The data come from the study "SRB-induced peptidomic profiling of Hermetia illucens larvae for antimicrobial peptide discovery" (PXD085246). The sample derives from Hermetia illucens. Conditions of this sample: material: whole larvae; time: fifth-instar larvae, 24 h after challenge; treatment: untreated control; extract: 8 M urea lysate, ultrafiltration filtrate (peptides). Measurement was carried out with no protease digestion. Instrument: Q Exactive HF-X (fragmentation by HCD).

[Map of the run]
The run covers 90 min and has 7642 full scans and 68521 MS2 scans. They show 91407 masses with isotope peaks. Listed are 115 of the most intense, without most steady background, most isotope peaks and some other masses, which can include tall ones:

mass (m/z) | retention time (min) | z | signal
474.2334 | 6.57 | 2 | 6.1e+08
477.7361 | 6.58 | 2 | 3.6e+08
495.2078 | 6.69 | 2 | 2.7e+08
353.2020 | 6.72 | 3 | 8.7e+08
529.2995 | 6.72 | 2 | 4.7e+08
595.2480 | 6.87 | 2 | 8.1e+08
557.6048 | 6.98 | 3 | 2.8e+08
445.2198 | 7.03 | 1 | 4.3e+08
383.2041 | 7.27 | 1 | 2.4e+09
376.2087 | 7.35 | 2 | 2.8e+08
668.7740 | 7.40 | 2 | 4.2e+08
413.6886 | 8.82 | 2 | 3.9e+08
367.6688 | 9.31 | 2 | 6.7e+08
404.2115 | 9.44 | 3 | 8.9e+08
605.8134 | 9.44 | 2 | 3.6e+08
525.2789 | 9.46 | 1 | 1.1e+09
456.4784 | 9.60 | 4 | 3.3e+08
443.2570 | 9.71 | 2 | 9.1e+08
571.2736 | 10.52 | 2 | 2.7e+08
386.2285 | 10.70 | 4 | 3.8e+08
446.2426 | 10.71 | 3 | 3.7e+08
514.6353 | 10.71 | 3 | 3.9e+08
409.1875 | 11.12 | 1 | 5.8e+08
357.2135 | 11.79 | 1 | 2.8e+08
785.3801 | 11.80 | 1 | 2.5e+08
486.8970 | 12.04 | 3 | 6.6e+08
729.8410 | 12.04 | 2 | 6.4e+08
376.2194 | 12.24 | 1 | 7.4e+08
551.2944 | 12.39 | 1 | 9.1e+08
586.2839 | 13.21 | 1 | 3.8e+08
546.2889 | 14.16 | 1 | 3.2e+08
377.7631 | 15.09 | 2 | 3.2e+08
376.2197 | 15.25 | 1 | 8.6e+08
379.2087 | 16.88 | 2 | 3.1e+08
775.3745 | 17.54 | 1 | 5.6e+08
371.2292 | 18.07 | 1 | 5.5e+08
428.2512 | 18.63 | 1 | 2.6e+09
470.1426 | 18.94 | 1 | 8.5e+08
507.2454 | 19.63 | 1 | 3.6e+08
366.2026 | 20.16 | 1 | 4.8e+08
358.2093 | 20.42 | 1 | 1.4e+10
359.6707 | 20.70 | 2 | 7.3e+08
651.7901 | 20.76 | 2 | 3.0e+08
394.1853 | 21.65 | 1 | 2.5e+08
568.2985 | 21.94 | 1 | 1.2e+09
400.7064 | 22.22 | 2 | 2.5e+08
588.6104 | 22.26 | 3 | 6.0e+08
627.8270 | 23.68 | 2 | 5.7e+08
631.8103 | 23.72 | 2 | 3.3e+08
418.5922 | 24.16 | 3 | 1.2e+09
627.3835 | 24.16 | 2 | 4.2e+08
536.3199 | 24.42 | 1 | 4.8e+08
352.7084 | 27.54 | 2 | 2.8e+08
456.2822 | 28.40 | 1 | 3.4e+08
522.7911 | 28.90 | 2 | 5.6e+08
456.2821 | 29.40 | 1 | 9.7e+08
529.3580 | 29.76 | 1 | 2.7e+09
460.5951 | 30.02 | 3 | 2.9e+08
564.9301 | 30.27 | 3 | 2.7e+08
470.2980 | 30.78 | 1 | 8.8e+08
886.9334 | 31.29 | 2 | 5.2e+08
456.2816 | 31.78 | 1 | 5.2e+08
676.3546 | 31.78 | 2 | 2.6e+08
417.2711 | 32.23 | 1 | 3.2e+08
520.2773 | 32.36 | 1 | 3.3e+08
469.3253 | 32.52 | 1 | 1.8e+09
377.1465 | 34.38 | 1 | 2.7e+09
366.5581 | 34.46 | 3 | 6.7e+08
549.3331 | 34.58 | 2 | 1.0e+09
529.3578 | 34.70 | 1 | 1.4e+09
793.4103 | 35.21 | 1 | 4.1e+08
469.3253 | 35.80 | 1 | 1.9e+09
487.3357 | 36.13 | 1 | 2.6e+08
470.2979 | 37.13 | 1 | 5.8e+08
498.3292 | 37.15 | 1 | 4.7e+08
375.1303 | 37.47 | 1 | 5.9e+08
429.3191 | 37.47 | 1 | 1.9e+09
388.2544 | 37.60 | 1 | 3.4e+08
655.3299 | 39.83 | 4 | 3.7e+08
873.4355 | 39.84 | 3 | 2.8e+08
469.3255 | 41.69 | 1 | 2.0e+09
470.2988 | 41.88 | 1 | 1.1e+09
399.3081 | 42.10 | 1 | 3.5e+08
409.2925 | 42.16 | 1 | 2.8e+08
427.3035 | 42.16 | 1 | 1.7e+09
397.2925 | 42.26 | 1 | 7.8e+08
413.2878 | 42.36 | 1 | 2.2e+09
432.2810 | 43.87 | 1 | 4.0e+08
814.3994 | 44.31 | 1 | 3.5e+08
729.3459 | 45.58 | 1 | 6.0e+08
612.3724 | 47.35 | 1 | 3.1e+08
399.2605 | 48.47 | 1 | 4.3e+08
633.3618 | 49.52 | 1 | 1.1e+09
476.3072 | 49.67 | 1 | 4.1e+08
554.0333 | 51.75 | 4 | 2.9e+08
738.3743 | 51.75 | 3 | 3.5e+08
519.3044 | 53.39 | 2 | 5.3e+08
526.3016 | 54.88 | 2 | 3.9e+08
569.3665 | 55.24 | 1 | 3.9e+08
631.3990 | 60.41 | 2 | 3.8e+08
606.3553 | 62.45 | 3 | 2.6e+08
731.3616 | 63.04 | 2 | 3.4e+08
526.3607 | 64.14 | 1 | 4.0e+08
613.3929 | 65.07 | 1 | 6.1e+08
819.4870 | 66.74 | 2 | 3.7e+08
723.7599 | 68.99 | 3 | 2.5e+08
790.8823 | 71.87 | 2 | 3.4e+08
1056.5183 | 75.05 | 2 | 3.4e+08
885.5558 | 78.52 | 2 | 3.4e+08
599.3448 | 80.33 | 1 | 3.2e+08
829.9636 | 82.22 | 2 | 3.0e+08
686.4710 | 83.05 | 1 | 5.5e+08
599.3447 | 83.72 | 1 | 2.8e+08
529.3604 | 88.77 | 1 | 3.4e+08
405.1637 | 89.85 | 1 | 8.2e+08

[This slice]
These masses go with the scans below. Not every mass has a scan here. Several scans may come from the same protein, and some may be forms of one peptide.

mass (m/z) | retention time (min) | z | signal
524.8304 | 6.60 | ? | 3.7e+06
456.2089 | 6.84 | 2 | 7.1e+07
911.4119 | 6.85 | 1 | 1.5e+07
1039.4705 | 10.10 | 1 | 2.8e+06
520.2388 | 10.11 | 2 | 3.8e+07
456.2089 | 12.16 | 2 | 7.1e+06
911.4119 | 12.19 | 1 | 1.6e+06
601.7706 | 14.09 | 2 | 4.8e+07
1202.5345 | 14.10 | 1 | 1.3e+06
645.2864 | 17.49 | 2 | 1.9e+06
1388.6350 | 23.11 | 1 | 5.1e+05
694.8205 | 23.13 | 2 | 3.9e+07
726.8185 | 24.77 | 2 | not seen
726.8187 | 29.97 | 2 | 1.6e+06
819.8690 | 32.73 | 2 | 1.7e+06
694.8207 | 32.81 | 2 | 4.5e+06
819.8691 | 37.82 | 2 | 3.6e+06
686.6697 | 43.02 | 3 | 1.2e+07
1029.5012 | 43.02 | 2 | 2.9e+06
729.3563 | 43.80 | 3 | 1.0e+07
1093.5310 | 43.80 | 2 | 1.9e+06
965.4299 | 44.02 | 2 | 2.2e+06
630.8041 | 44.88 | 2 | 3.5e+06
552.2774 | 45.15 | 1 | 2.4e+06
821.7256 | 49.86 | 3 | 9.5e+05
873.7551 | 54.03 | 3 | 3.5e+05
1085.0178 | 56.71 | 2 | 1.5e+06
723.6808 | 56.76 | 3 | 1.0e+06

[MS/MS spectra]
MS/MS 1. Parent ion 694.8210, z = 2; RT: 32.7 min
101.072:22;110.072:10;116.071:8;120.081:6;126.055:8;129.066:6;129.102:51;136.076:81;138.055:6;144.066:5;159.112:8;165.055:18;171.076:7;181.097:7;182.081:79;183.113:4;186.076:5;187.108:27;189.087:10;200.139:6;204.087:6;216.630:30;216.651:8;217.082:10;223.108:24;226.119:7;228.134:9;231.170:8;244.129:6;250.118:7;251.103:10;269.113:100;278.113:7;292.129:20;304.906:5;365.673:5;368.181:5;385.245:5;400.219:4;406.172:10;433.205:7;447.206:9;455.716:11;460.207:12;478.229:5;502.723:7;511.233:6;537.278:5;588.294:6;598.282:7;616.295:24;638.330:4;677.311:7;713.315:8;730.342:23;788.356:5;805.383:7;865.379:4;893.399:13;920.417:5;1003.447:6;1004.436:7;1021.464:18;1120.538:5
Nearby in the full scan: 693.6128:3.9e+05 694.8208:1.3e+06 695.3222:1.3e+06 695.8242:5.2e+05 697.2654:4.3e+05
Ion assignments: y1 +Y 182.081, y2 +S 269.113, y3 +V 368.181, b2 +TD 217.082, b4 +KD 460.207, b6 +GV 616.295, b7 +N 730.342, b7++ 365.673, b8 +Y 893.399, b8++ 447.206, b9 +Q 1021.464, b9++ 511.233, b10 +V 1120.538, y2-H2O 251.103, y4-H2O 478.229, b6-H2O 598.282, b7-NH3 713.315, b9-H2O 1003.447, b9-NH3 1004.436, b9-NH3++ 502.723, a2 189.087, int VS-CO 159.112, int VS 187.108, int QV-CO 200.139, int QV 228.134, int DK 244.129, int NY-CO 250.118, int NY 278.113, int YQ 292.129, int KDGV 400.219, int NYQ 406.172, imm(Q) 101.072, imm(Y) 136.076
Suggested sequence: TDKDGVNYQVSY, probability 0.99

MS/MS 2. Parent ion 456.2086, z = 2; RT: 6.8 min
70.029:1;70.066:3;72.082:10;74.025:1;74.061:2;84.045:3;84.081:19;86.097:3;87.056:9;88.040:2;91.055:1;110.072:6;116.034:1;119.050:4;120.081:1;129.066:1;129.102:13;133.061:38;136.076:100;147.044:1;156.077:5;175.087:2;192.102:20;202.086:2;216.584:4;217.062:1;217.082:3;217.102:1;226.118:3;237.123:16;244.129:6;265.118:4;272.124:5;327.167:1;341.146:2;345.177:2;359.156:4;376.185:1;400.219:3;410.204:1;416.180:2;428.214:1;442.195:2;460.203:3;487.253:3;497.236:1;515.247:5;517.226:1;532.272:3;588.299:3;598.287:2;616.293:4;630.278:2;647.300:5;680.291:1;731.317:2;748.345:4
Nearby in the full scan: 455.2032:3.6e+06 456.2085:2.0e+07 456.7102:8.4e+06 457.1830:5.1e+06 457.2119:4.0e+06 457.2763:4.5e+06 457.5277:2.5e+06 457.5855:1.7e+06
Ion assignments: y1 +N 133.061, y5 532.272, y6 +D 647.300, y7 +T 748.345, b2 +YT 265.118, b6 680.291, y1-NH3 116.034, y3-NH3 272.124, y5-NH3 515.247, y6-NH3 630.278, y7-NH3 731.317, a2 237.123, int TD 217.082, int DK 244.129, int TDK-H2O 327.167, int TDK 345.177, int DKD 359.156, int KDGV 400.219, int DKDG 416.180, int TDKD 460.203, imm(V) 72.082, imm(T) 74.061, imm(K-NH3) 84.081, imm(N) 87.056, imm(D) 88.040, imm(Y) 136.076
Suggested sequence: YTDKDGVN, probability 0.99

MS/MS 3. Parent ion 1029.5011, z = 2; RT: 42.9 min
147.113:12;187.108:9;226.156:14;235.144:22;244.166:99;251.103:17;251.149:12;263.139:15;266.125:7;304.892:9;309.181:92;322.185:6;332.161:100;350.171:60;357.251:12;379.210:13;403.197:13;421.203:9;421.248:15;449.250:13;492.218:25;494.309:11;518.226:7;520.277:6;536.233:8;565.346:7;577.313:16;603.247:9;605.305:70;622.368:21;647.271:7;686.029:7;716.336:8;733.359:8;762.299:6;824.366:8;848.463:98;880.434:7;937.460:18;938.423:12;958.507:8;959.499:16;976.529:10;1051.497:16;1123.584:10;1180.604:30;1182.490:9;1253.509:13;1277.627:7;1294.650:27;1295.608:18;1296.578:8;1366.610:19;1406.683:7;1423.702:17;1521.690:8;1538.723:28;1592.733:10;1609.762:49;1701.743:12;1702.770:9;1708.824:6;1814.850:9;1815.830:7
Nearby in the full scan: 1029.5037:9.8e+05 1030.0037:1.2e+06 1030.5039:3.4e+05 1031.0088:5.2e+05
Ion assignments: y1 +K 147.113, y2 +P 244.166, y3 +I 357.251, y4 +H 494.309, y5 +A 565.346, y6 +G 622.368, y8 +PE 848.463, y9 +Q 976.529, y10 +F 1123.584, y11 +G 1180.604, y12 +N 1294.650, y13 +E 1423.702, y14 +D 1538.723, y15 +A 1609.762, y16 +V 1708.824, b2 +VS 187.108, b3 +Y 350.171, b5 +VA 520.277, b16 1701.743, b17 +I 1814.850, y2-H2O 226.156, y9-H2O 958.507, y9-NH3 959.499, y12-NH3 1277.627, y13-NH3 1406.683, y14-NH3 1521.690, y15-NH3 1592.733, b3-H2O 332.161, int YV-CO 235.144, int SY 251.103, int HI 251.149, int YV 263.139, int GAH 266.125, int AHI 322.185, int GAHI 379.210, int PEGAH 492.218, int PEGAHI 605.305
Suggested sequence: VSYVADENGFQPEGAHIPK, probability 0.99

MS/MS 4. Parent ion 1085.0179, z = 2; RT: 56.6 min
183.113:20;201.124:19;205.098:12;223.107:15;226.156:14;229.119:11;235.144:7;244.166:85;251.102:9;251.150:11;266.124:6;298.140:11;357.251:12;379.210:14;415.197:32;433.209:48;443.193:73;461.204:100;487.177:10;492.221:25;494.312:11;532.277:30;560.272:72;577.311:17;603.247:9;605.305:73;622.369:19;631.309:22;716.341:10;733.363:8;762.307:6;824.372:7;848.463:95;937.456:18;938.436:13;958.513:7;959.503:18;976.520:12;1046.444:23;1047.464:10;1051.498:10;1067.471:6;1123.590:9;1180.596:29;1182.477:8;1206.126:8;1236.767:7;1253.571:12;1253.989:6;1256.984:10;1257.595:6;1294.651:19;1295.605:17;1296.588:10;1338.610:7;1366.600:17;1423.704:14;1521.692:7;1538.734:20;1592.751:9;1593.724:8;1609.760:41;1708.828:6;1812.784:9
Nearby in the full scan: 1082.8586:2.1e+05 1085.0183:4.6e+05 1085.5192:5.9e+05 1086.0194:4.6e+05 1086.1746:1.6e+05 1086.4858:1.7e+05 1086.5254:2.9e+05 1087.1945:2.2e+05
Against scan 3, this peptide measures about 111.03 Da heavier. Recurring here: scan 3's y8, y9, y10, y12, y13, y14, y15 and y16. Shifted by that mass: scan 3's b2 to 298.140 (b3 here), b3 to 461.204 (b4 here), b5 to 631.309 (b6 here), b16 to 1812.784 (b17 here).
Ion assignments: y2 +PK 244.166, y3 +I 357.251, y4 +H 494.312, y6 +GA 622.369, y8 +PE 848.463, y9 +Q 976.520, y10 +F 1123.590, y12 +NG 1294.651, y13 +E 1423.704, y14 +D 1538.734, y15 +A 1609.760, y16 +V 1708.828, b3 +(pyro)-QVS 298.140, b4 +Y 461.204, b5 +V 560.272, b6 +A 631.309, b10 1046.444, b17 1812.784, y2-H2O 226.156, y9-H2O 958.513, y9-NH3 959.503, y14-NH3 1521.692, b4-H2O 443.193, a2 183.113, a4 433.209, a5 532.277, int GF 205.098, int SY-CO 223.107, int SY 251.102, int HI 251.150, int GAH 266.124, int GAHI 379.210, int PEGAH 492.221, int PEGAHI 605.305
Suggested sequence: (pyro)-QVSYVADENGFQPEGAHIPK, probability 0.99

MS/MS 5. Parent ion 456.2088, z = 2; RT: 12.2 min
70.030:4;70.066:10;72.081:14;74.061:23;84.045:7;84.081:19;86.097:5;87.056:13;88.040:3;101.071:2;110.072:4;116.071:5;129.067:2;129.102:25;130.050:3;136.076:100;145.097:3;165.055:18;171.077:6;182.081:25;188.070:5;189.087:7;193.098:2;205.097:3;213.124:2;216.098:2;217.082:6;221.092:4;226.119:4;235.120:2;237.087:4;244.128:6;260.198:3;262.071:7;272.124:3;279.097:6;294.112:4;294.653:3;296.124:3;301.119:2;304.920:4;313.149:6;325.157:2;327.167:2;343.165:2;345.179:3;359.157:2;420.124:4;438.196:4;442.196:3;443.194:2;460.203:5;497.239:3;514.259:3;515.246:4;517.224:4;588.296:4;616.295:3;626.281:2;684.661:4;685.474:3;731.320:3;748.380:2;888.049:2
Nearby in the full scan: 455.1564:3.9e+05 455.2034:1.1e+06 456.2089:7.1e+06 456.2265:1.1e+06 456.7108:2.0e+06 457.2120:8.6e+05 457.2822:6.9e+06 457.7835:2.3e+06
Against scan 1, the neutral mass is about 477.22 Da lighter. The peaks in common include that scan's b2, b4, b6 and y1.
Ion assignments: y1 +Y 182.081, y2 +N 296.124, b2 +TD 217.082, b3 +K 345.179, b4 +D 460.203, b5 +G 517.224, b6 +V 616.295, y2-NH3 279.097, b3-H2O 327.167, b4-H2O 442.196, a1 74.061, a2 189.087, a6 588.296, int DK 244.128, int DGV 272.124, int DKD 359.157, imm(V) 72.081, imm(K-NH3) 84.081, imm(N) 87.056, imm(D) 88.040, imm(Y) 136.076
Suggested sequence: TDKDGVNY, probability 0.99

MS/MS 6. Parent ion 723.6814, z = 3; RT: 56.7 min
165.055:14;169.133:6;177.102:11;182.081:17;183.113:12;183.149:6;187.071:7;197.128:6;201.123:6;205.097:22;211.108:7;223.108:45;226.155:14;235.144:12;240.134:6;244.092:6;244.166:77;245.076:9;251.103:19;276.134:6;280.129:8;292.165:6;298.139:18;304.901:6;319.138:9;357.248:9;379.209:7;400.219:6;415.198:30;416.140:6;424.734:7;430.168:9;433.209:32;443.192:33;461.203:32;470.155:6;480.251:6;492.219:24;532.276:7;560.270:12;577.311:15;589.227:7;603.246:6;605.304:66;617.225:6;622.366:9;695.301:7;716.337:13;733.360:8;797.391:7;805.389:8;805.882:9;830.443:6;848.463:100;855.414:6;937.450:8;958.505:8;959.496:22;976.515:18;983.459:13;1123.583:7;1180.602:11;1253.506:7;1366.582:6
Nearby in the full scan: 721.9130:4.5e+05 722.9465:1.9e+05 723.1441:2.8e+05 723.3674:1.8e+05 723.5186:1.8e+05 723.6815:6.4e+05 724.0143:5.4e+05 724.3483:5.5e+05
The same neutral mass as scan 4, at another charge and at about the same time. Shared peaks include that scan's b4, b5, y2, y3, y6, y8, y9 and y10.
Ion assignments: y2 +PK 244.166, y3 +I 357.248, y6 +GAH 622.366, y8 +PE 848.463, y8++ 424.734, y9 +Q 976.515, y10 +F 1123.583, y11 +G 1180.602, y15++ 805.389, b2 +(pyro)-QV 211.108, b3 +S 298.139, b4 +Y 461.203, b5 +V 560.270, y2-H2O 226.155, y8-H2O 830.443, y9-H2O 958.505, y9-NH3 959.496, y9-NH3++ 480.251, b3-H2O 280.129, b4-H2O 443.192, a2 183.113, a4 433.209, a5 532.276, int GF-CO 177.102, int AD 187.071, int GF 205.097, int SY-CO 223.108, int EN 244.092, int DE 245.076, int SY 251.103, int FQ 276.134, int NGF 319.138, int GAHI 379.209, int DENG 416.140, int PEGAH 492.219, int PEGAHI 605.304
Suggested sequence: (pyro)-QVSYVADENGFQPEGAHIPK, probability 0.99

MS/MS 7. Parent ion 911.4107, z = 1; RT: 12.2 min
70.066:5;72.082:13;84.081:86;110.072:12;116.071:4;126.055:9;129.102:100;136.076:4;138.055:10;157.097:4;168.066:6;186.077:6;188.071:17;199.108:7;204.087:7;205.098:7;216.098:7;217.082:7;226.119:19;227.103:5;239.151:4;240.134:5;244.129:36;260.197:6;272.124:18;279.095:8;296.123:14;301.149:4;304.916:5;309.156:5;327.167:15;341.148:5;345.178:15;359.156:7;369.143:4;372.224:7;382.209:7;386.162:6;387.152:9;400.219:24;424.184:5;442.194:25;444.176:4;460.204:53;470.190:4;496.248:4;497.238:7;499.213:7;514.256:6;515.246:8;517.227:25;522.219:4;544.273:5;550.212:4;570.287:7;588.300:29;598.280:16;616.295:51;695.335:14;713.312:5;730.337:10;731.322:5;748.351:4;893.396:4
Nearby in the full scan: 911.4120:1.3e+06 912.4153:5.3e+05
The same neutral mass as scan 5, in a different charge state and at about the same time. The peaks in common include that scan's b2, b3, b4, b5, b6 and y2.
Ion assignments: y2 +NY 296.123, y6 695.335, b2 +TD 217.082, b3 +K 345.178, b4 +D 460.204, b5 +G 517.227, b6 +V 616.295, b7 +N 730.337, y5-NH3 550.212, b4-H2O 442.194, b5-H2O 499.213, b6-H2O 598.280, b7-NH3 713.312, a6 588.300, parent-H2O 893.396, int DGV 272.124, int KDG 301.149, int DKD 359.156, int KDGV 400.219, imm(V) 72.082, imm(K-NH3) 84.081, imm(Y) 136.076
Suggested sequence: TDKDGVNY, probability 0.99

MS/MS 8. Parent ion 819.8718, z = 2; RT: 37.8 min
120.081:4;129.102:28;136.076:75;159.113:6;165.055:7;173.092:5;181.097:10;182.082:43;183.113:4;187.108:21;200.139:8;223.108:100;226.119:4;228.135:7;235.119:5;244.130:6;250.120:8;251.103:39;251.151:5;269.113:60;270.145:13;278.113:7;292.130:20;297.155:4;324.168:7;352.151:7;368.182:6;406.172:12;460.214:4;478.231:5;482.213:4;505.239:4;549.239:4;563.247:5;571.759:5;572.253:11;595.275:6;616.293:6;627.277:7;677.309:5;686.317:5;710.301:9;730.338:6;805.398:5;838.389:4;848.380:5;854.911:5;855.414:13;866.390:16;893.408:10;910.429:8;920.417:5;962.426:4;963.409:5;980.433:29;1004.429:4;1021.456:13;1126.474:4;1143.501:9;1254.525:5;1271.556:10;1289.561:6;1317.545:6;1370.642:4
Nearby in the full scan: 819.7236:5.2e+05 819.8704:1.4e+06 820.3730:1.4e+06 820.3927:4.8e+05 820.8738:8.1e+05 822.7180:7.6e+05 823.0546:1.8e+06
Compared with scan 1, this peptide measures about 250.10 Da heavier. Recurring here: that scan's y1, y2 and y3. Shifted by that mass, divided by the ion's charge: scan 1's b4 to 710.301 (b6 here), b6 to 866.390 (b8 here), b7 to 980.433 (b9 here), b8 to 1143.501 (b10 here), b8++ to 572.253 (b10++ here).
Ion assignments: y1 +Y 182.082, y2 +S 269.113, y3 +V 368.182, b2 +SY 251.103, b3 +T 352.151, b5 +DK 595.275, b6 +D 710.301, b8 +GV 866.390, b9 +N 980.433, b10 +Y 1143.501, b10++ 572.253, b11 +Q 1271.556, y4-H2O 478.231, b8-H2O 848.380, b9-H2O 962.426, b9-NH3 963.409, b9-NH3++ 482.213, b10-NH3 1126.474, b10-H2O++ 563.247, b11-NH3 1254.525, b11-H2O++ 627.277, b12-NH3++ 677.309, a2 223.108, int VS-CO 159.113, int VS 187.108, int QV-CO 200.139, int QV 228.135, int DK 244.130, int NY-CO 250.120, int NY 278.113, int YQ 292.130, int NYQ 406.172, int VNYQ 505.239, imm(Y) 136.076
Suggested sequence: SYTDKDGVNYQVSY, probability 0.99

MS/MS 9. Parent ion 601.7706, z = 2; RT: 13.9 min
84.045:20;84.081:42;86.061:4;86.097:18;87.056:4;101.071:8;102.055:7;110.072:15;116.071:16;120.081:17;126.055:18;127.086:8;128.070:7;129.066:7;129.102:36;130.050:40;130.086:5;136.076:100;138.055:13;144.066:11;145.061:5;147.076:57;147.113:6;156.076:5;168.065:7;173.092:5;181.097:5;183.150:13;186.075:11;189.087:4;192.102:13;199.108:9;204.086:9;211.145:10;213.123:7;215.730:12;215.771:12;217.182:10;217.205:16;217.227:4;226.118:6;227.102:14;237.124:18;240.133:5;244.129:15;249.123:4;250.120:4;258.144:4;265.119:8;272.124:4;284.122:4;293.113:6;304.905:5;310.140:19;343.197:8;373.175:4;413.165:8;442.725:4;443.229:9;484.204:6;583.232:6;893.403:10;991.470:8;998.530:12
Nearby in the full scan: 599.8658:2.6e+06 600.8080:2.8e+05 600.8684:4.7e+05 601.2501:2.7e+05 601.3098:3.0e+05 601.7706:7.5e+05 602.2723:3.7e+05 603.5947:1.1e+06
Ion assignments: y1 +Q 147.076, y2 +Y 310.140, b2 +YT 265.119, b8 893.403, y1-H2O 129.066, y1-NH3 130.050, y2-NH3 293.113, a2 237.124, int DGV 272.124, imm(Q-NH3) 84.045, imm(K-NH3) 84.081, imm(N) 87.056, imm(Q) 101.071, imm(Y) 136.076
Suggested sequence: YTDKDGVNYQ, probability 0.85; alternatively other, probability 0.15

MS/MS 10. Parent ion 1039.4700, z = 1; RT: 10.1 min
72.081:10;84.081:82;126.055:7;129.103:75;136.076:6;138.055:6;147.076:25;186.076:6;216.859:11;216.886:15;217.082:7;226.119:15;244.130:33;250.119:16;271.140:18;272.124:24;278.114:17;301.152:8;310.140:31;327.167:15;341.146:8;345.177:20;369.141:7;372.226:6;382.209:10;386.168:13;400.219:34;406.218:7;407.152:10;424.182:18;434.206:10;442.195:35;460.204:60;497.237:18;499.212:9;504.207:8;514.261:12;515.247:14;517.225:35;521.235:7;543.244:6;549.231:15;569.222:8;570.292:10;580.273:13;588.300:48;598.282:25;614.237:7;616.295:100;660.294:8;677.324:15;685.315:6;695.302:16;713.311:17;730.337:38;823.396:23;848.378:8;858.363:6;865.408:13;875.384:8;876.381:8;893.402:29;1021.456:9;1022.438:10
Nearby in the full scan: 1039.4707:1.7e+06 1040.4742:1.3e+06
Relative to scan 7, this peptide measures about 128.06 Da heavier. Recurring here: scan 7's b2, b3, b4, b5, b6 and b7. Moved by the same mass: that scan's y2 to 424.182 (y3 here), y6 to 823.396 (y7 here).
Ion assignments: y1 +Q 147.076, y2 +Y 310.140, y3 +N 424.182, y5 +GV 580.273, y6 +D 695.302, y7 +K 823.396, b2 +TD 217.082, b3 +K 345.177, b4 +D 460.204, b5 +G 517.225, b6 +V 616.295, b7 +N 730.337, b8 +Y 893.402, b4-H2O 442.195, b5-H2O 499.212, b6-H2O 598.282, b7-NH3 713.311, b8-H2O 875.384, b8-NH3 876.381, a6 588.300, a8 865.408, parent-H2O 1021.456, parent-NH3 1022.438, int DK 244.130, int NY-CO 250.119, int GVN 271.140, int DGV 272.124, int NY 278.114, int KDG 301.152, int DGVN 386.168, int KDGV 400.219, int GVNY 434.206, imm(V) 72.081, imm(K-NH3) 84.081, imm(Y) 136.076
Suggested sequence: TDKDGVNYQ, probability 0.99

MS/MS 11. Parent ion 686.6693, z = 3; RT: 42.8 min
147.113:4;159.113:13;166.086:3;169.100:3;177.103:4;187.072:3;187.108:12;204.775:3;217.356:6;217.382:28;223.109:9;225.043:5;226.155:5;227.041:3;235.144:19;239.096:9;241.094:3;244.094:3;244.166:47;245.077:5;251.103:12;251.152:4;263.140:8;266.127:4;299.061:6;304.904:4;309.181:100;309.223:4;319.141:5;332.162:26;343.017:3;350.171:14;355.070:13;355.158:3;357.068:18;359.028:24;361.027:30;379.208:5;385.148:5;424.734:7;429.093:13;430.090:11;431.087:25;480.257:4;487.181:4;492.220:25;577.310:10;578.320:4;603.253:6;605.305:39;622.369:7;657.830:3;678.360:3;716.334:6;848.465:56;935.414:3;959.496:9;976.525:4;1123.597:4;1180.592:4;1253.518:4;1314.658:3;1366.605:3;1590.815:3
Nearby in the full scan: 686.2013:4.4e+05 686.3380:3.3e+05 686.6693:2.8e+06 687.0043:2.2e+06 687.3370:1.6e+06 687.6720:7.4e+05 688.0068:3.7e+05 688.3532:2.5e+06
The same neutral mass as scan 3, at another charge and at about the same time. The peaks in common include scan 3's b2, b3, y1, y2, y6, y8, y9 and y10.
Ion assignments: y1 +K 147.113, y2 +P 244.166, y6 622.369, y8 +PE 848.465, y8++ 424.734, y9 +Q 976.525, y10 +F 1123.597, b2 +VS 187.108, b3 +Y 350.171, b9 935.414, y2-H2O 226.155, y9-NH3 959.496, y9-NH3++ 480.257, b2-H2O 169.100, b3-H2O 332.162, a2 159.113, int GAH 266.127, int NGF 319.141, int GAHI 379.208, int PEGAH 492.220, int PEGAHI 605.305
Suggested sequence: VSYVADENGFQPEGAHIPK, probability 0.99

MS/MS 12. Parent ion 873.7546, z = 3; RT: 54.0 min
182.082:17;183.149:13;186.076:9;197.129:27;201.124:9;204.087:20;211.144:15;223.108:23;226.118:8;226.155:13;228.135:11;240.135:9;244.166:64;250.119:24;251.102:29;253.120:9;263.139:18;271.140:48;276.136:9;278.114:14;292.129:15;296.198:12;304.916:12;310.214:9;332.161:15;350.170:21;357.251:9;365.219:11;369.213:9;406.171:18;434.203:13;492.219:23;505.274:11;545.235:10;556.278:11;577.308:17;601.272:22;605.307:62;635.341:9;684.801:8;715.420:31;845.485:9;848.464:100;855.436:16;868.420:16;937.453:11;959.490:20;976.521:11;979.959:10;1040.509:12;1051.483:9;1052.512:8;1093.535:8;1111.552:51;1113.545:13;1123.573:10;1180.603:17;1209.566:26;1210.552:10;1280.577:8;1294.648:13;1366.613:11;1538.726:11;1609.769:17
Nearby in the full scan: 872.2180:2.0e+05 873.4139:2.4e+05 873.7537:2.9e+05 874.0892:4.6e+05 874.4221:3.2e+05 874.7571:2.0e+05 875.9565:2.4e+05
Against scan 3, this peptide measures about 561.25 Da heavier. Shared peaks include scan 3's y3, y8, y9, y10, y11, y12, y14 and y15.
Ion assignments: y2 +PK 244.166, y3 +I 357.251, y8 848.464, y9 +Q 976.521, y10 +F 1123.573, y11 +G 1180.603, y12 +N 1294.648, y14 +DE 1538.726, y15 +A 1609.769, y18++ +SYV 979.959, y20++ +QV 1093.535, b3 +GVN 271.140, b4 +Y 434.203, y2-H2O 226.155, y9-NH3 959.490, b5-NH3 545.235, int VSY-H2O 332.161, int VSY 350.170, int NYQ 406.171, int PEGAH 492.219, int PEGAHI 605.307
Suggested sequence: GVNYQVSYVADENGFQPEGAHIPK, probability 0.99

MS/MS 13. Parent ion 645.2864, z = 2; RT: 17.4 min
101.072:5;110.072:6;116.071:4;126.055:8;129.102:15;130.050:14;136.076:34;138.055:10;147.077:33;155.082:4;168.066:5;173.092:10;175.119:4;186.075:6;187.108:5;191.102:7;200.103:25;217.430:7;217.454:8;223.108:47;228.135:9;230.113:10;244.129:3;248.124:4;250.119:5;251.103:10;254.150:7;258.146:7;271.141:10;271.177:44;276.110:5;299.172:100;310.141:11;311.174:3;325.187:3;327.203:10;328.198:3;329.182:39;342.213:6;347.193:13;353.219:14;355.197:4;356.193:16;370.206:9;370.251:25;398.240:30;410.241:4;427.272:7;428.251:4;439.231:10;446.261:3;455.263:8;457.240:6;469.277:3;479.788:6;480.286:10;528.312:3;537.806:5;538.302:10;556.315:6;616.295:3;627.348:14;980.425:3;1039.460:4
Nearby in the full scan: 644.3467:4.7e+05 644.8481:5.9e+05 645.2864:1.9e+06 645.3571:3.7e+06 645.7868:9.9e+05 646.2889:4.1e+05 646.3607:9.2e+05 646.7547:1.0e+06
Compared with scan 9, this peptide measures about 87.03 Da heavier. Shared peaks include scan 9's y1 and y2. Shifted by that mass: that scan's b8 to 980.425 (b9 here).
Ion assignments: y1 +Q 147.077, y2 +Y 310.141, y9 1039.460, b2 +SY 251.103, b9 980.425, y1-NH3 130.050, a2 223.108, int GVN 271.141, imm(Q) 101.072, imm(Y) 136.076
Suggested sequence: SYTDKDGVNYQ, probability 0.85; alternatively other, probability 0.15

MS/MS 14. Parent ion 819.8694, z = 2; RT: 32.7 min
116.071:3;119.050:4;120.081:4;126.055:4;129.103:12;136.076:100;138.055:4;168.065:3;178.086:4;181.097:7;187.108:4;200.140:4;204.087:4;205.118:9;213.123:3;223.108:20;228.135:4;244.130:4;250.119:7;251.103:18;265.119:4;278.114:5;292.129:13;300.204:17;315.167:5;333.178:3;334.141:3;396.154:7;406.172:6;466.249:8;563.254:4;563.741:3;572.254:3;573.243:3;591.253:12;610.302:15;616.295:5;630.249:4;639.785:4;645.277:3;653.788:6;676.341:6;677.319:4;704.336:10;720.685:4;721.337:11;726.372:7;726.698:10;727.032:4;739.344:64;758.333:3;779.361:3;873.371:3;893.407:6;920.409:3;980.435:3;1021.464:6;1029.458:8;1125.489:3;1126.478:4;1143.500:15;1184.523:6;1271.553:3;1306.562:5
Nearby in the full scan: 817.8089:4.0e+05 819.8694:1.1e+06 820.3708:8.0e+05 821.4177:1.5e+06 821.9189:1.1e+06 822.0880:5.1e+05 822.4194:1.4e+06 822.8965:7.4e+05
Ion assignments: y2 +VS 205.118, y3 +Q 333.178, b2 +YS 251.103, b5 +YTD 630.249, b6 +K 758.333, b7 +D 873.371, b9 +GV 1029.458, b10 +N 1143.500, b10++ 572.254, b11 +Y 1306.562, b11++ 653.788, y2-H2O 187.108, y3-H2O 315.167, b3-H2O 396.154, b10-H2O 1125.489, b10-NH3 1126.478, b10-H2O++ 563.254, b10-NH3++ 563.741, b11-NH3++ 645.277, a2 223.108, int QV-CO 200.140, int QV 228.135, int DK 244.130, int NY-CO 250.119, int YT 265.119, int NY 278.114, int YQ 292.129, int NYQ 406.172, imm(Y) 136.076
Suggested sequence: YSYTDKDGVNYQVS, probability 0.99

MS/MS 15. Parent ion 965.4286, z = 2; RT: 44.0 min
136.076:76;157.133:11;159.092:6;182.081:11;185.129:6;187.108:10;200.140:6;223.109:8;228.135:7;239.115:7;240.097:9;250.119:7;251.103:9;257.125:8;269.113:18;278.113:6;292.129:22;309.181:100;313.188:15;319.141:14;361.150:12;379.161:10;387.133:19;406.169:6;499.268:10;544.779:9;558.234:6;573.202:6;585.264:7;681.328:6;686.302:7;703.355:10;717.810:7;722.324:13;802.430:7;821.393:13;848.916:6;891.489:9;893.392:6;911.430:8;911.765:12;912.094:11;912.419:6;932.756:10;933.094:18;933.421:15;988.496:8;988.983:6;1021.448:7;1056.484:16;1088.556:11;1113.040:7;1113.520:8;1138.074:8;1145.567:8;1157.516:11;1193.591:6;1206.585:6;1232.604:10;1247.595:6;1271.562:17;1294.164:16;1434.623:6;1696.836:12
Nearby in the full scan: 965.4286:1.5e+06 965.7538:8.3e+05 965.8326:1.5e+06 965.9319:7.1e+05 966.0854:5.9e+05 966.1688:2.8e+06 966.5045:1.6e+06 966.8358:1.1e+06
Against scan 8, this peptide measures about 291.11 Da heavier. The peaks in common include that scan's y1 and y2. Shifted by that mass, divided by the ion's charge: scan 8's b8 to 1157.516 (b11 here), b9 to 1271.562 (b12 here), b10 to 1434.623 (b13 here), b10++ to 717.810 (b13++ here).
Ion assignments: y1 +Y 182.081, y2 +S 269.113, b3 +GAY 292.129, b4 +S 379.161, b11 1157.516, b12 +N 1271.562, b13 +Y 1434.623, b13++ 717.810, y2-H2O 251.103, y8-H2O 911.430, y8-NH3 912.419, y12-NH3++ 686.302, b4-H2O 361.150, int NYQ 406.169, imm(Y) 136.076
Suggested sequence: GAYSYTDKDGVNYQVSY, probability 0.90

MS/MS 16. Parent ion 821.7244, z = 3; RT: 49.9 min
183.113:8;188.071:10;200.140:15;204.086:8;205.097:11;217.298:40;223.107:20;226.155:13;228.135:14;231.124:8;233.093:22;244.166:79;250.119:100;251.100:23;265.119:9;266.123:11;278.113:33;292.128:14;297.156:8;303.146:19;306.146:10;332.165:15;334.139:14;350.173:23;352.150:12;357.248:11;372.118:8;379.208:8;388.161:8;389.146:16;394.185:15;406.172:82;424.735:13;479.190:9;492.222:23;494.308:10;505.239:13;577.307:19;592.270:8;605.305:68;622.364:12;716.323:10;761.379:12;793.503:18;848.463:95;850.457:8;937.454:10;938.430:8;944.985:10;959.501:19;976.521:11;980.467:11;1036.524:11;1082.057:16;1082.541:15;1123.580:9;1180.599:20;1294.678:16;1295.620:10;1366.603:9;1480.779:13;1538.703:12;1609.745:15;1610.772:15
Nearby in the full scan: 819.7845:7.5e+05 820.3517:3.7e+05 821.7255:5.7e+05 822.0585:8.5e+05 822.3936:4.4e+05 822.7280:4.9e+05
Relative to scan 12, the neutral mass is about 156.09 Da lighter. Shared peaks include that scan's y2, y3, y8, y9, y10, y11, y14 and y15. Moved by the same mass: that scan's b4 to 278.113 (b2 here).
Ion assignments: y2 +PK 244.166, y3 +I 357.248, y4 +H 494.308, y6 +GA 622.364, y8 +PE 848.463, y8++ 424.735, y9 +Q 976.521, y10 +F 1123.580, y11 +G 1180.599, y14 +DEN 1538.703, y15 +A 1609.745, b2 +NY 278.113, b3 +Q 406.172, b4 +V 505.239, b5 +S 592.270, y2-H2O 226.155, y9-NH3 959.501, b3-H2O 388.161, b3-NH3 389.146, a2 250.119, int QV-CO 200.140, int GF 205.097, int SY-CO 223.107, int QV 228.135, int SY-H2O 233.093, int SY 251.100, int GAH 266.123, int YQ 292.128, int VSY 350.173, int GAHI 379.208, int PEGAH 492.222, int PEGAHI 605.305
Suggested sequence: NYQVSYVADENGFQPEGAHIPK, probability 0.99

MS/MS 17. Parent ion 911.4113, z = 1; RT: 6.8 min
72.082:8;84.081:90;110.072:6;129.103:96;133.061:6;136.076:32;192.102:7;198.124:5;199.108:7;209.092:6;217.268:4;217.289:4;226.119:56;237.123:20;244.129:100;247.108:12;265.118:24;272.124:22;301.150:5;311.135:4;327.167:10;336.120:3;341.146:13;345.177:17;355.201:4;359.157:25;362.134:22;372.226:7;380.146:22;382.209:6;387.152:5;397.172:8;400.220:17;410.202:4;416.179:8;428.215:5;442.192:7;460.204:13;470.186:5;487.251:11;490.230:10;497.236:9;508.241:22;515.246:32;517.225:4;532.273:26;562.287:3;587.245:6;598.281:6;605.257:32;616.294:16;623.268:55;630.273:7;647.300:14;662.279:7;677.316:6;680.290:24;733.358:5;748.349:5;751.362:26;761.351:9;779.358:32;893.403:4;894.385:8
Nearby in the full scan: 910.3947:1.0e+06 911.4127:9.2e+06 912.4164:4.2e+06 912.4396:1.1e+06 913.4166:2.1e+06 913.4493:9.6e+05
The same neutral mass as scan 2, in a different charge state and at about the same time. The peaks in common include scan 2's b2, b6, y1, y5, y6 and y7.
Ion assignments: y1 +N 133.061, y5 532.273, y6 +D 647.300, y7 +T 748.349, b2 +YT 265.118, b3 +D 380.146, b4 +K 508.241, b5 +D 623.268, b6 +G 680.290, b7 +V 779.358, y4-NH3 387.152, y5-NH3 515.246, y6-NH3 630.273, b4-H2O 490.230, b5-H2O 605.257, b6-H2O 662.279, b7-H2O 761.351, a2 237.123, a7 751.362, parent-H2O 893.403, parent-NH3 894.385, int DGV 272.124, int KDG 301.150, int TDK-H2O 327.167, int TDK 345.177, int DKD 359.157, int KDGV 400.220, int DKDG 416.179, int TDKD 460.204, imm(V) 72.082, imm(K-NH3) 84.081, imm(Y) 136.076
Suggested sequence: YTDKDGVN, probability 0.99

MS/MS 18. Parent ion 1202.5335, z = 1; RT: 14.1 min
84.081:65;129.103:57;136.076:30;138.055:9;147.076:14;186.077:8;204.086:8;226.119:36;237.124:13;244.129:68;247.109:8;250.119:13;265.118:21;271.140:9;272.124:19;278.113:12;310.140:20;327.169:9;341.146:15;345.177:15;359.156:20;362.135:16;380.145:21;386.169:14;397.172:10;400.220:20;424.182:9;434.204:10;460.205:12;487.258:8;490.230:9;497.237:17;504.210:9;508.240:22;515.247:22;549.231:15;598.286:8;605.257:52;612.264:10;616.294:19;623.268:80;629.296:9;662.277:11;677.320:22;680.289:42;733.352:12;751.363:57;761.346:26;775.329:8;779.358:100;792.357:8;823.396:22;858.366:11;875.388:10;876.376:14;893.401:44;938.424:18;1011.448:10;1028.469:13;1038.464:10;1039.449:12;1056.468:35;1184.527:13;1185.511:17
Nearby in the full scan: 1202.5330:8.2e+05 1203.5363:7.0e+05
Same neutral mass as scan 9, at another charge and at about the same time. Recurring here: that scan's b2, b8, y1 and y2.
Ion assignments: y1 +Q 147.076, y2 +Y 310.140, y3 +N 424.182, y7 823.396, y8 +D 938.424, b2 +YT 265.118, b3 +D 380.145, b4 +K 508.240, b5 +D 623.268, b6 +G 680.289, b7 +V 779.358, b8 +N 893.401, b9 +Y 1056.468, b5-H2O 605.257, b6-H2O 662.277, b7-H2O 761.346, b8-H2O 875.388, b8-NH3 876.376, a2 237.124, a7 751.363, a9 1028.469, parent-H2O 1184.527, parent-NH3 1185.511, int DK 244.129, int NY-CO 250.119, int GVN 271.140, int DGV 272.124, int NY 278.113, int TDK-H2O 327.169, int TDK 345.177, int DKD 359.156, int DGVN 386.169, int KDGV 400.220, int GVNY 434.204, int TDKD 460.205, imm(K-NH3) 84.081, imm(Y) 136.076
Suggested sequence: YTDKDGVNYQ, probability 0.99

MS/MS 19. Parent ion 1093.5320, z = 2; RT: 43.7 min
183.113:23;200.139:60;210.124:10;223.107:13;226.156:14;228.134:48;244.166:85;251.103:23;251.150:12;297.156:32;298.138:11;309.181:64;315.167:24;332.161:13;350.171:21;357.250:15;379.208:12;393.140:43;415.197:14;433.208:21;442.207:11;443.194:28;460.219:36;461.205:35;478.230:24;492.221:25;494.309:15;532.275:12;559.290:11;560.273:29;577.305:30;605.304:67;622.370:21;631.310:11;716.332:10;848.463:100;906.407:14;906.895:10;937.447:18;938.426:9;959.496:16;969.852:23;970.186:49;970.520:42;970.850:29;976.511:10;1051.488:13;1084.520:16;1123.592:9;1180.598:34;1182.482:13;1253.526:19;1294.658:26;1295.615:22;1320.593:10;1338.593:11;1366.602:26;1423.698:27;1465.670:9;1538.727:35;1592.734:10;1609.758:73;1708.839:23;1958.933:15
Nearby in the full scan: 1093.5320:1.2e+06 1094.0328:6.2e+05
Relative to scan 6, the neutral mass is about 17.03 Da heavier. Recurring here: scan 6's y2, y3, y6, y8 and y10. Shifted by that mass: that scan's b2 to 228.134, b3 to 315.167, b4 to 478.230.
Ion assignments: y2 +PK 244.166, y3 +I 357.250, y4 +H 494.309, y6 +GA 622.370, y8 +PE 848.463, y10 +FQ 1123.592, y12 +NG 1294.658, y13 +E 1423.698, y14 +D 1538.727, y15 +A 1609.758, y16 +V 1708.839, y18 +SY 1958.933, b2 +QV 228.134, b3 +S 315.167, b4 +Y 478.230, b12 1338.593, y2-H2O 226.156, y9-NH3 959.496, y15-NH3 1592.734, b2-H2O 210.124, b3-H2O 297.156, b3-NH3 298.138, b4-H2O 460.219, b4-NH3 461.205, b5-H2O 559.290, b5-NH3 560.273, b6-NH3 631.310, b12-H2O 1320.593, b17-H2O++ 906.407, b17-NH3++ 906.895, a2 200.139, parent-H2O++ 1084.520, int SY-CO 223.107, int SY 251.103, int HI 251.150, int VSY-H2O 332.161, int VSY 350.171, int GAHI 379.208, int PEGAH 492.221, int PEGAHI 605.304
Suggested sequence: QVSYVADENGFQPEGAHIPK, probability 0.99

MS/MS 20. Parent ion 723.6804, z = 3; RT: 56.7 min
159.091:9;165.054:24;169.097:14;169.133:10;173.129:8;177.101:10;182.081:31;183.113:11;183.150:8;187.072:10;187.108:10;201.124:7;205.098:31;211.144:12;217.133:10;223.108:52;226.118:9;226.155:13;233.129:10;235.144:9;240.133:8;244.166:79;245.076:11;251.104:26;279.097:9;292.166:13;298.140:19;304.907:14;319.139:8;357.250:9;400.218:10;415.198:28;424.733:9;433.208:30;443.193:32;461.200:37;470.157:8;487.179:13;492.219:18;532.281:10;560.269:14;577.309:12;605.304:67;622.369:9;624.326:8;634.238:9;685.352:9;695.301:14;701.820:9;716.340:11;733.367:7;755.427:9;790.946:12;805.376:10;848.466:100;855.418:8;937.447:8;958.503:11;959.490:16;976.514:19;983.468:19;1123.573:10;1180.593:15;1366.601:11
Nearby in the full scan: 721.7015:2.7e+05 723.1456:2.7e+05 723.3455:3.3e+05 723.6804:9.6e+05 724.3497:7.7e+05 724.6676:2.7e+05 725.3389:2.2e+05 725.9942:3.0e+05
Same neutral mass as scan 4, in a different charge state and at about the same time. Recurring here: that scan's b4, b5, y2, y3, y6, y8, y9 and y10.
Ion assignments: y2 +PK 244.166, y3 +I 357.250, y6 +GAH 622.369, y8 +PE 848.466, y8++ 424.733, y9 +Q 976.514, y10 +F 1123.573, y11 +G 1180.593, y15++ 805.376, b3 +(pyro)-QVS 298.140, b4 +Y 461.200, b5 +V 560.269, y2-H2O 226.155, y9-H2O 958.503, y9-NH3 959.490, b4-H2O 443.193, a2 183.113, a4 433.208, int NGF 319.139, int PEGAH 492.219, int PEGAHI 605.304
Suggested sequence: (pyro)-QVSYVADENGFQPEGAHIPK, probability 0.99

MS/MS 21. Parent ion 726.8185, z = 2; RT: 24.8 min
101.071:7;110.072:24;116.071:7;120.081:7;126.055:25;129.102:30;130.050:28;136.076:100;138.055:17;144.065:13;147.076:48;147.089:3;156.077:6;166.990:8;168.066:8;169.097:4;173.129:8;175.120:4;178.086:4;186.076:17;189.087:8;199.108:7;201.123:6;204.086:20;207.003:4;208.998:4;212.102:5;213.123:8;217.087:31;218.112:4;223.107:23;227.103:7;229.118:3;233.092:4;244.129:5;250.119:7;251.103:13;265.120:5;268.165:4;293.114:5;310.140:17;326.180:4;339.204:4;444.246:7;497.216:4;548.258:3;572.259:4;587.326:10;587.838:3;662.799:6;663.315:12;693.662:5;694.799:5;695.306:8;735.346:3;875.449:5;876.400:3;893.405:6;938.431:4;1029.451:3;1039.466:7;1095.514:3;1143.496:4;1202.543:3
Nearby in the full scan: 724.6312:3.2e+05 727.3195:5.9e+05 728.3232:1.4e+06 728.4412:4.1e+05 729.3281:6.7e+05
Compared with scan 13, the neutral mass is about 163.06 Da heavier. Shared peaks include scan 13's y1, y2 and y9. Moved by the same mass: that scan's b9 to 1143.496 (b10 here).
Ion assignments: y1 +Q 147.076, y2 +Y 310.140, y6 695.306, y8 +DK 938.431, y9 +T 1039.466, y10 +Y 1202.543, b2 +YS 251.103, b9 1029.451, b10 +N 1143.496, b10++ 572.259, y1-NH3 130.050, y2-NH3 293.114, b2-H2O 233.092, a2 223.107, int DK 244.129, int YT 265.120, imm(Q) 101.071, imm(Y) 136.076
Suggested sequence: YSYTDKDGVNYQ, probability 0.99

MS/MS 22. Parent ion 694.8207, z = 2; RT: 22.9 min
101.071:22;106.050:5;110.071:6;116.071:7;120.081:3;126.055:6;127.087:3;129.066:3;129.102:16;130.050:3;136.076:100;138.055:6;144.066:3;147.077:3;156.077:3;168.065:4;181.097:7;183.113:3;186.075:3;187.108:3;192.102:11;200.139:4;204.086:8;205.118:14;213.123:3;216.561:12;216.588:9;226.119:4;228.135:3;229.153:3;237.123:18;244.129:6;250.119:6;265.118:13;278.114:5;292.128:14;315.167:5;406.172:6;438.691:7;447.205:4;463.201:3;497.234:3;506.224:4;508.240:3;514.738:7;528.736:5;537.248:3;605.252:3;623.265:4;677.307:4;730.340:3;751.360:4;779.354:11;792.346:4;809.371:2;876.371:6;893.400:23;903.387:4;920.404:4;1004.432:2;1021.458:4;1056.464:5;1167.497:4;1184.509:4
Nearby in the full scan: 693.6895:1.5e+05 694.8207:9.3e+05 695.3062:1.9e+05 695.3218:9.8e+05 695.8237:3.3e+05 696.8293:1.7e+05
Compared with scan 18, this peptide measures about 186.10 Da heavier. Shared peaks include scan 18's b2, b4, b5, b7, b8 and b9.
Ion assignments: y1 +S 106.050, y2 +V 205.118, b2 +YT 265.118, b4 +DK 508.240, b5 +D 623.265, b7 +GV 779.354, b8 +N 893.400, b8++ 447.205, b9 +Y 1056.464, b9++ 528.736, b10 +Q 1184.509, y2-H2O 187.108, y3-H2O 315.167, b5-H2O 605.252, b8-NH3 876.371, b8-NH3++ 438.691, b10-NH3 1167.497, a2 237.123, a7 751.360, int QV-CO 200.139, int QV 228.135, int DK 244.129, int NY-CO 250.119, int NY 278.114, int YQ 292.128, int NYQ 406.172, imm(Q) 101.071, imm(Y) 136.076
Suggested sequence: YTDKDGVNYQVS, probability 0.99

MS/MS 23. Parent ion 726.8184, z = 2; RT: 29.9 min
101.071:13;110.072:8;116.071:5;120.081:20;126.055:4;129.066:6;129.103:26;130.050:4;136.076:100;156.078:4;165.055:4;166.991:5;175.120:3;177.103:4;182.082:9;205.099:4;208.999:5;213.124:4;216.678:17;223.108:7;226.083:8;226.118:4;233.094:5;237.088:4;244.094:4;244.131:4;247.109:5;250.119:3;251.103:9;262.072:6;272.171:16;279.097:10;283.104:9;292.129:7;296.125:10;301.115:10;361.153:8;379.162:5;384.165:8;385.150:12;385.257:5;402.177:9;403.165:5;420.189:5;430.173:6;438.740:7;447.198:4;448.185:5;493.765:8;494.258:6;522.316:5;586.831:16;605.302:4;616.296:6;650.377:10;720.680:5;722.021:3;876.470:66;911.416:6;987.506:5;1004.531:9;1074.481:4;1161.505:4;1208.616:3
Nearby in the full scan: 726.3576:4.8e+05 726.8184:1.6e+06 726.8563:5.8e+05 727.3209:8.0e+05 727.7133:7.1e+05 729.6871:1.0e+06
Relative to scan 15, this peptide measures about 477.22 Da lighter. Shared peaks include that scan's b3, b4 and y1.
Ion assignments: y1 +Y 182.082, y2 +N 296.125, y8 911.416, y9 +Y 1074.481, y10 +S 1161.505, b2 +GA 129.066, b3 +Y 292.129, b4 +S 379.162, y2-NH3 279.097, y8-H2O++ 447.198, b4-H2O 361.153, a2 101.071, imm(Y) 136.076
Suggested sequence: GAYSYTDKDGVNY, probability 0.99

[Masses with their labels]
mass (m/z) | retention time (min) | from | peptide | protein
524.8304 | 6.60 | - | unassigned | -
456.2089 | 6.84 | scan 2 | YTDKDGVN | Uncharacterized protein (A0A7R8UMF6)
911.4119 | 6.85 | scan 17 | YTDKDGVN | Uncharacterized protein (A0A7R8UMF6)
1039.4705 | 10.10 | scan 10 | TDKDGVNYQ | Uncharacterized protein (A0A7R8UMF6)
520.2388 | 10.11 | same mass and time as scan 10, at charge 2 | TDKDGVNYQ | Uncharacterized protein (A0A7R8UMF6)
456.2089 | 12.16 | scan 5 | TDKDGVNY | Uncharacterized protein (A0A7R8UMF6)
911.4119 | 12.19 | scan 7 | TDKDGVNY | Uncharacterized protein (A0A7R8UMF6)
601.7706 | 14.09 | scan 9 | YTDKDGVNYQ | Uncharacterized protein (A0A7R8UMF6)
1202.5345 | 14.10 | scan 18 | YTDKDGVNYQ | Uncharacterized protein (A0A7R8UMF6)
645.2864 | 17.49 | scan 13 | SYTDKDGVNYQ | Uncharacterized protein (A0A7R8UMF6)
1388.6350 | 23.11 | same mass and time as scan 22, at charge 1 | YTDKDGVNYQVS | Uncharacterized protein (A0A7R8UMF6)
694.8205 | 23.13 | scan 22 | YTDKDGVNYQVS | Uncharacterized protein (A0A7R8UMF6)
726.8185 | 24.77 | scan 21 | YSYTDKDGVNYQ | Uncharacterized protein (A0A7R8UMF6)
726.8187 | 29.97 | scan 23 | GAYSYTDKDGVNY | Uncharacterized protein (A0A7R8UMF6)
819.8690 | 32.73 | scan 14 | YSYTDKDGVNYQVS | Uncharacterized protein (A0A7R8UMF6)
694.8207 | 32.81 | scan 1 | TDKDGVNYQVSY | Uncharacterized protein (A0A7R8UMF6)
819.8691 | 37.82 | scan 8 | SYTDKDGVNYQVSY | Uncharacterized protein (A0A7R8UMF6)
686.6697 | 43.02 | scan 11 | VSYVADENGFQPEGAHIPK | Uncharacterized protein (A0A7R8UMF6)
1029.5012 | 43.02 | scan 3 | VSYVADENGFQPEGAHIPK | Uncharacterized protein (A0A7R8UMF6)
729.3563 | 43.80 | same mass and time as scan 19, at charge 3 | QVSYVADENGFQPEGAHIPK | Uncharacterized protein (A0A7R8UMF6)
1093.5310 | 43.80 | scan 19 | QVSYVADENGFQPEGAHIPK | Uncharacterized protein (A0A7R8UMF6)
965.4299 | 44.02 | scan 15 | GAYSYTDKDGVNYQVSY | Uncharacterized protein (A0A7R8UMF6)
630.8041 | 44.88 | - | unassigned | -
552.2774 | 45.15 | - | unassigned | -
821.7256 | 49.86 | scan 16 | NYQVSYVADENGFQPEGAHIPK | Uncharacterized protein (A0A7R8UMF6)
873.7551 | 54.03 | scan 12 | GVNYQVSYVADENGFQPEGAHIPK | Uncharacterized protein (A0A7R8UMF6)
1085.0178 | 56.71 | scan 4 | (pyro)-QVSYVADENGFQPEGAHIPK | Uncharacterized protein (A0A7R8UMF6)
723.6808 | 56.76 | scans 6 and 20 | (pyro)-QVSYVADENGFQPEGAHIPK | Uncharacterized protein (A0A7R8UMF6)

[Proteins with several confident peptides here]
- Scans 1, 2, 3, 4, 5, 6, 7, 8, 9, 10, 11, 12, 13, 14, 15, 16, 17, 18, 19, 20, 21, 22 and 23: 16 peptides of Uncharacterized protein (HERILL_LOCUS6160, A0A7R8UMF6). These scans cover residues 72-104 of its 104 residues.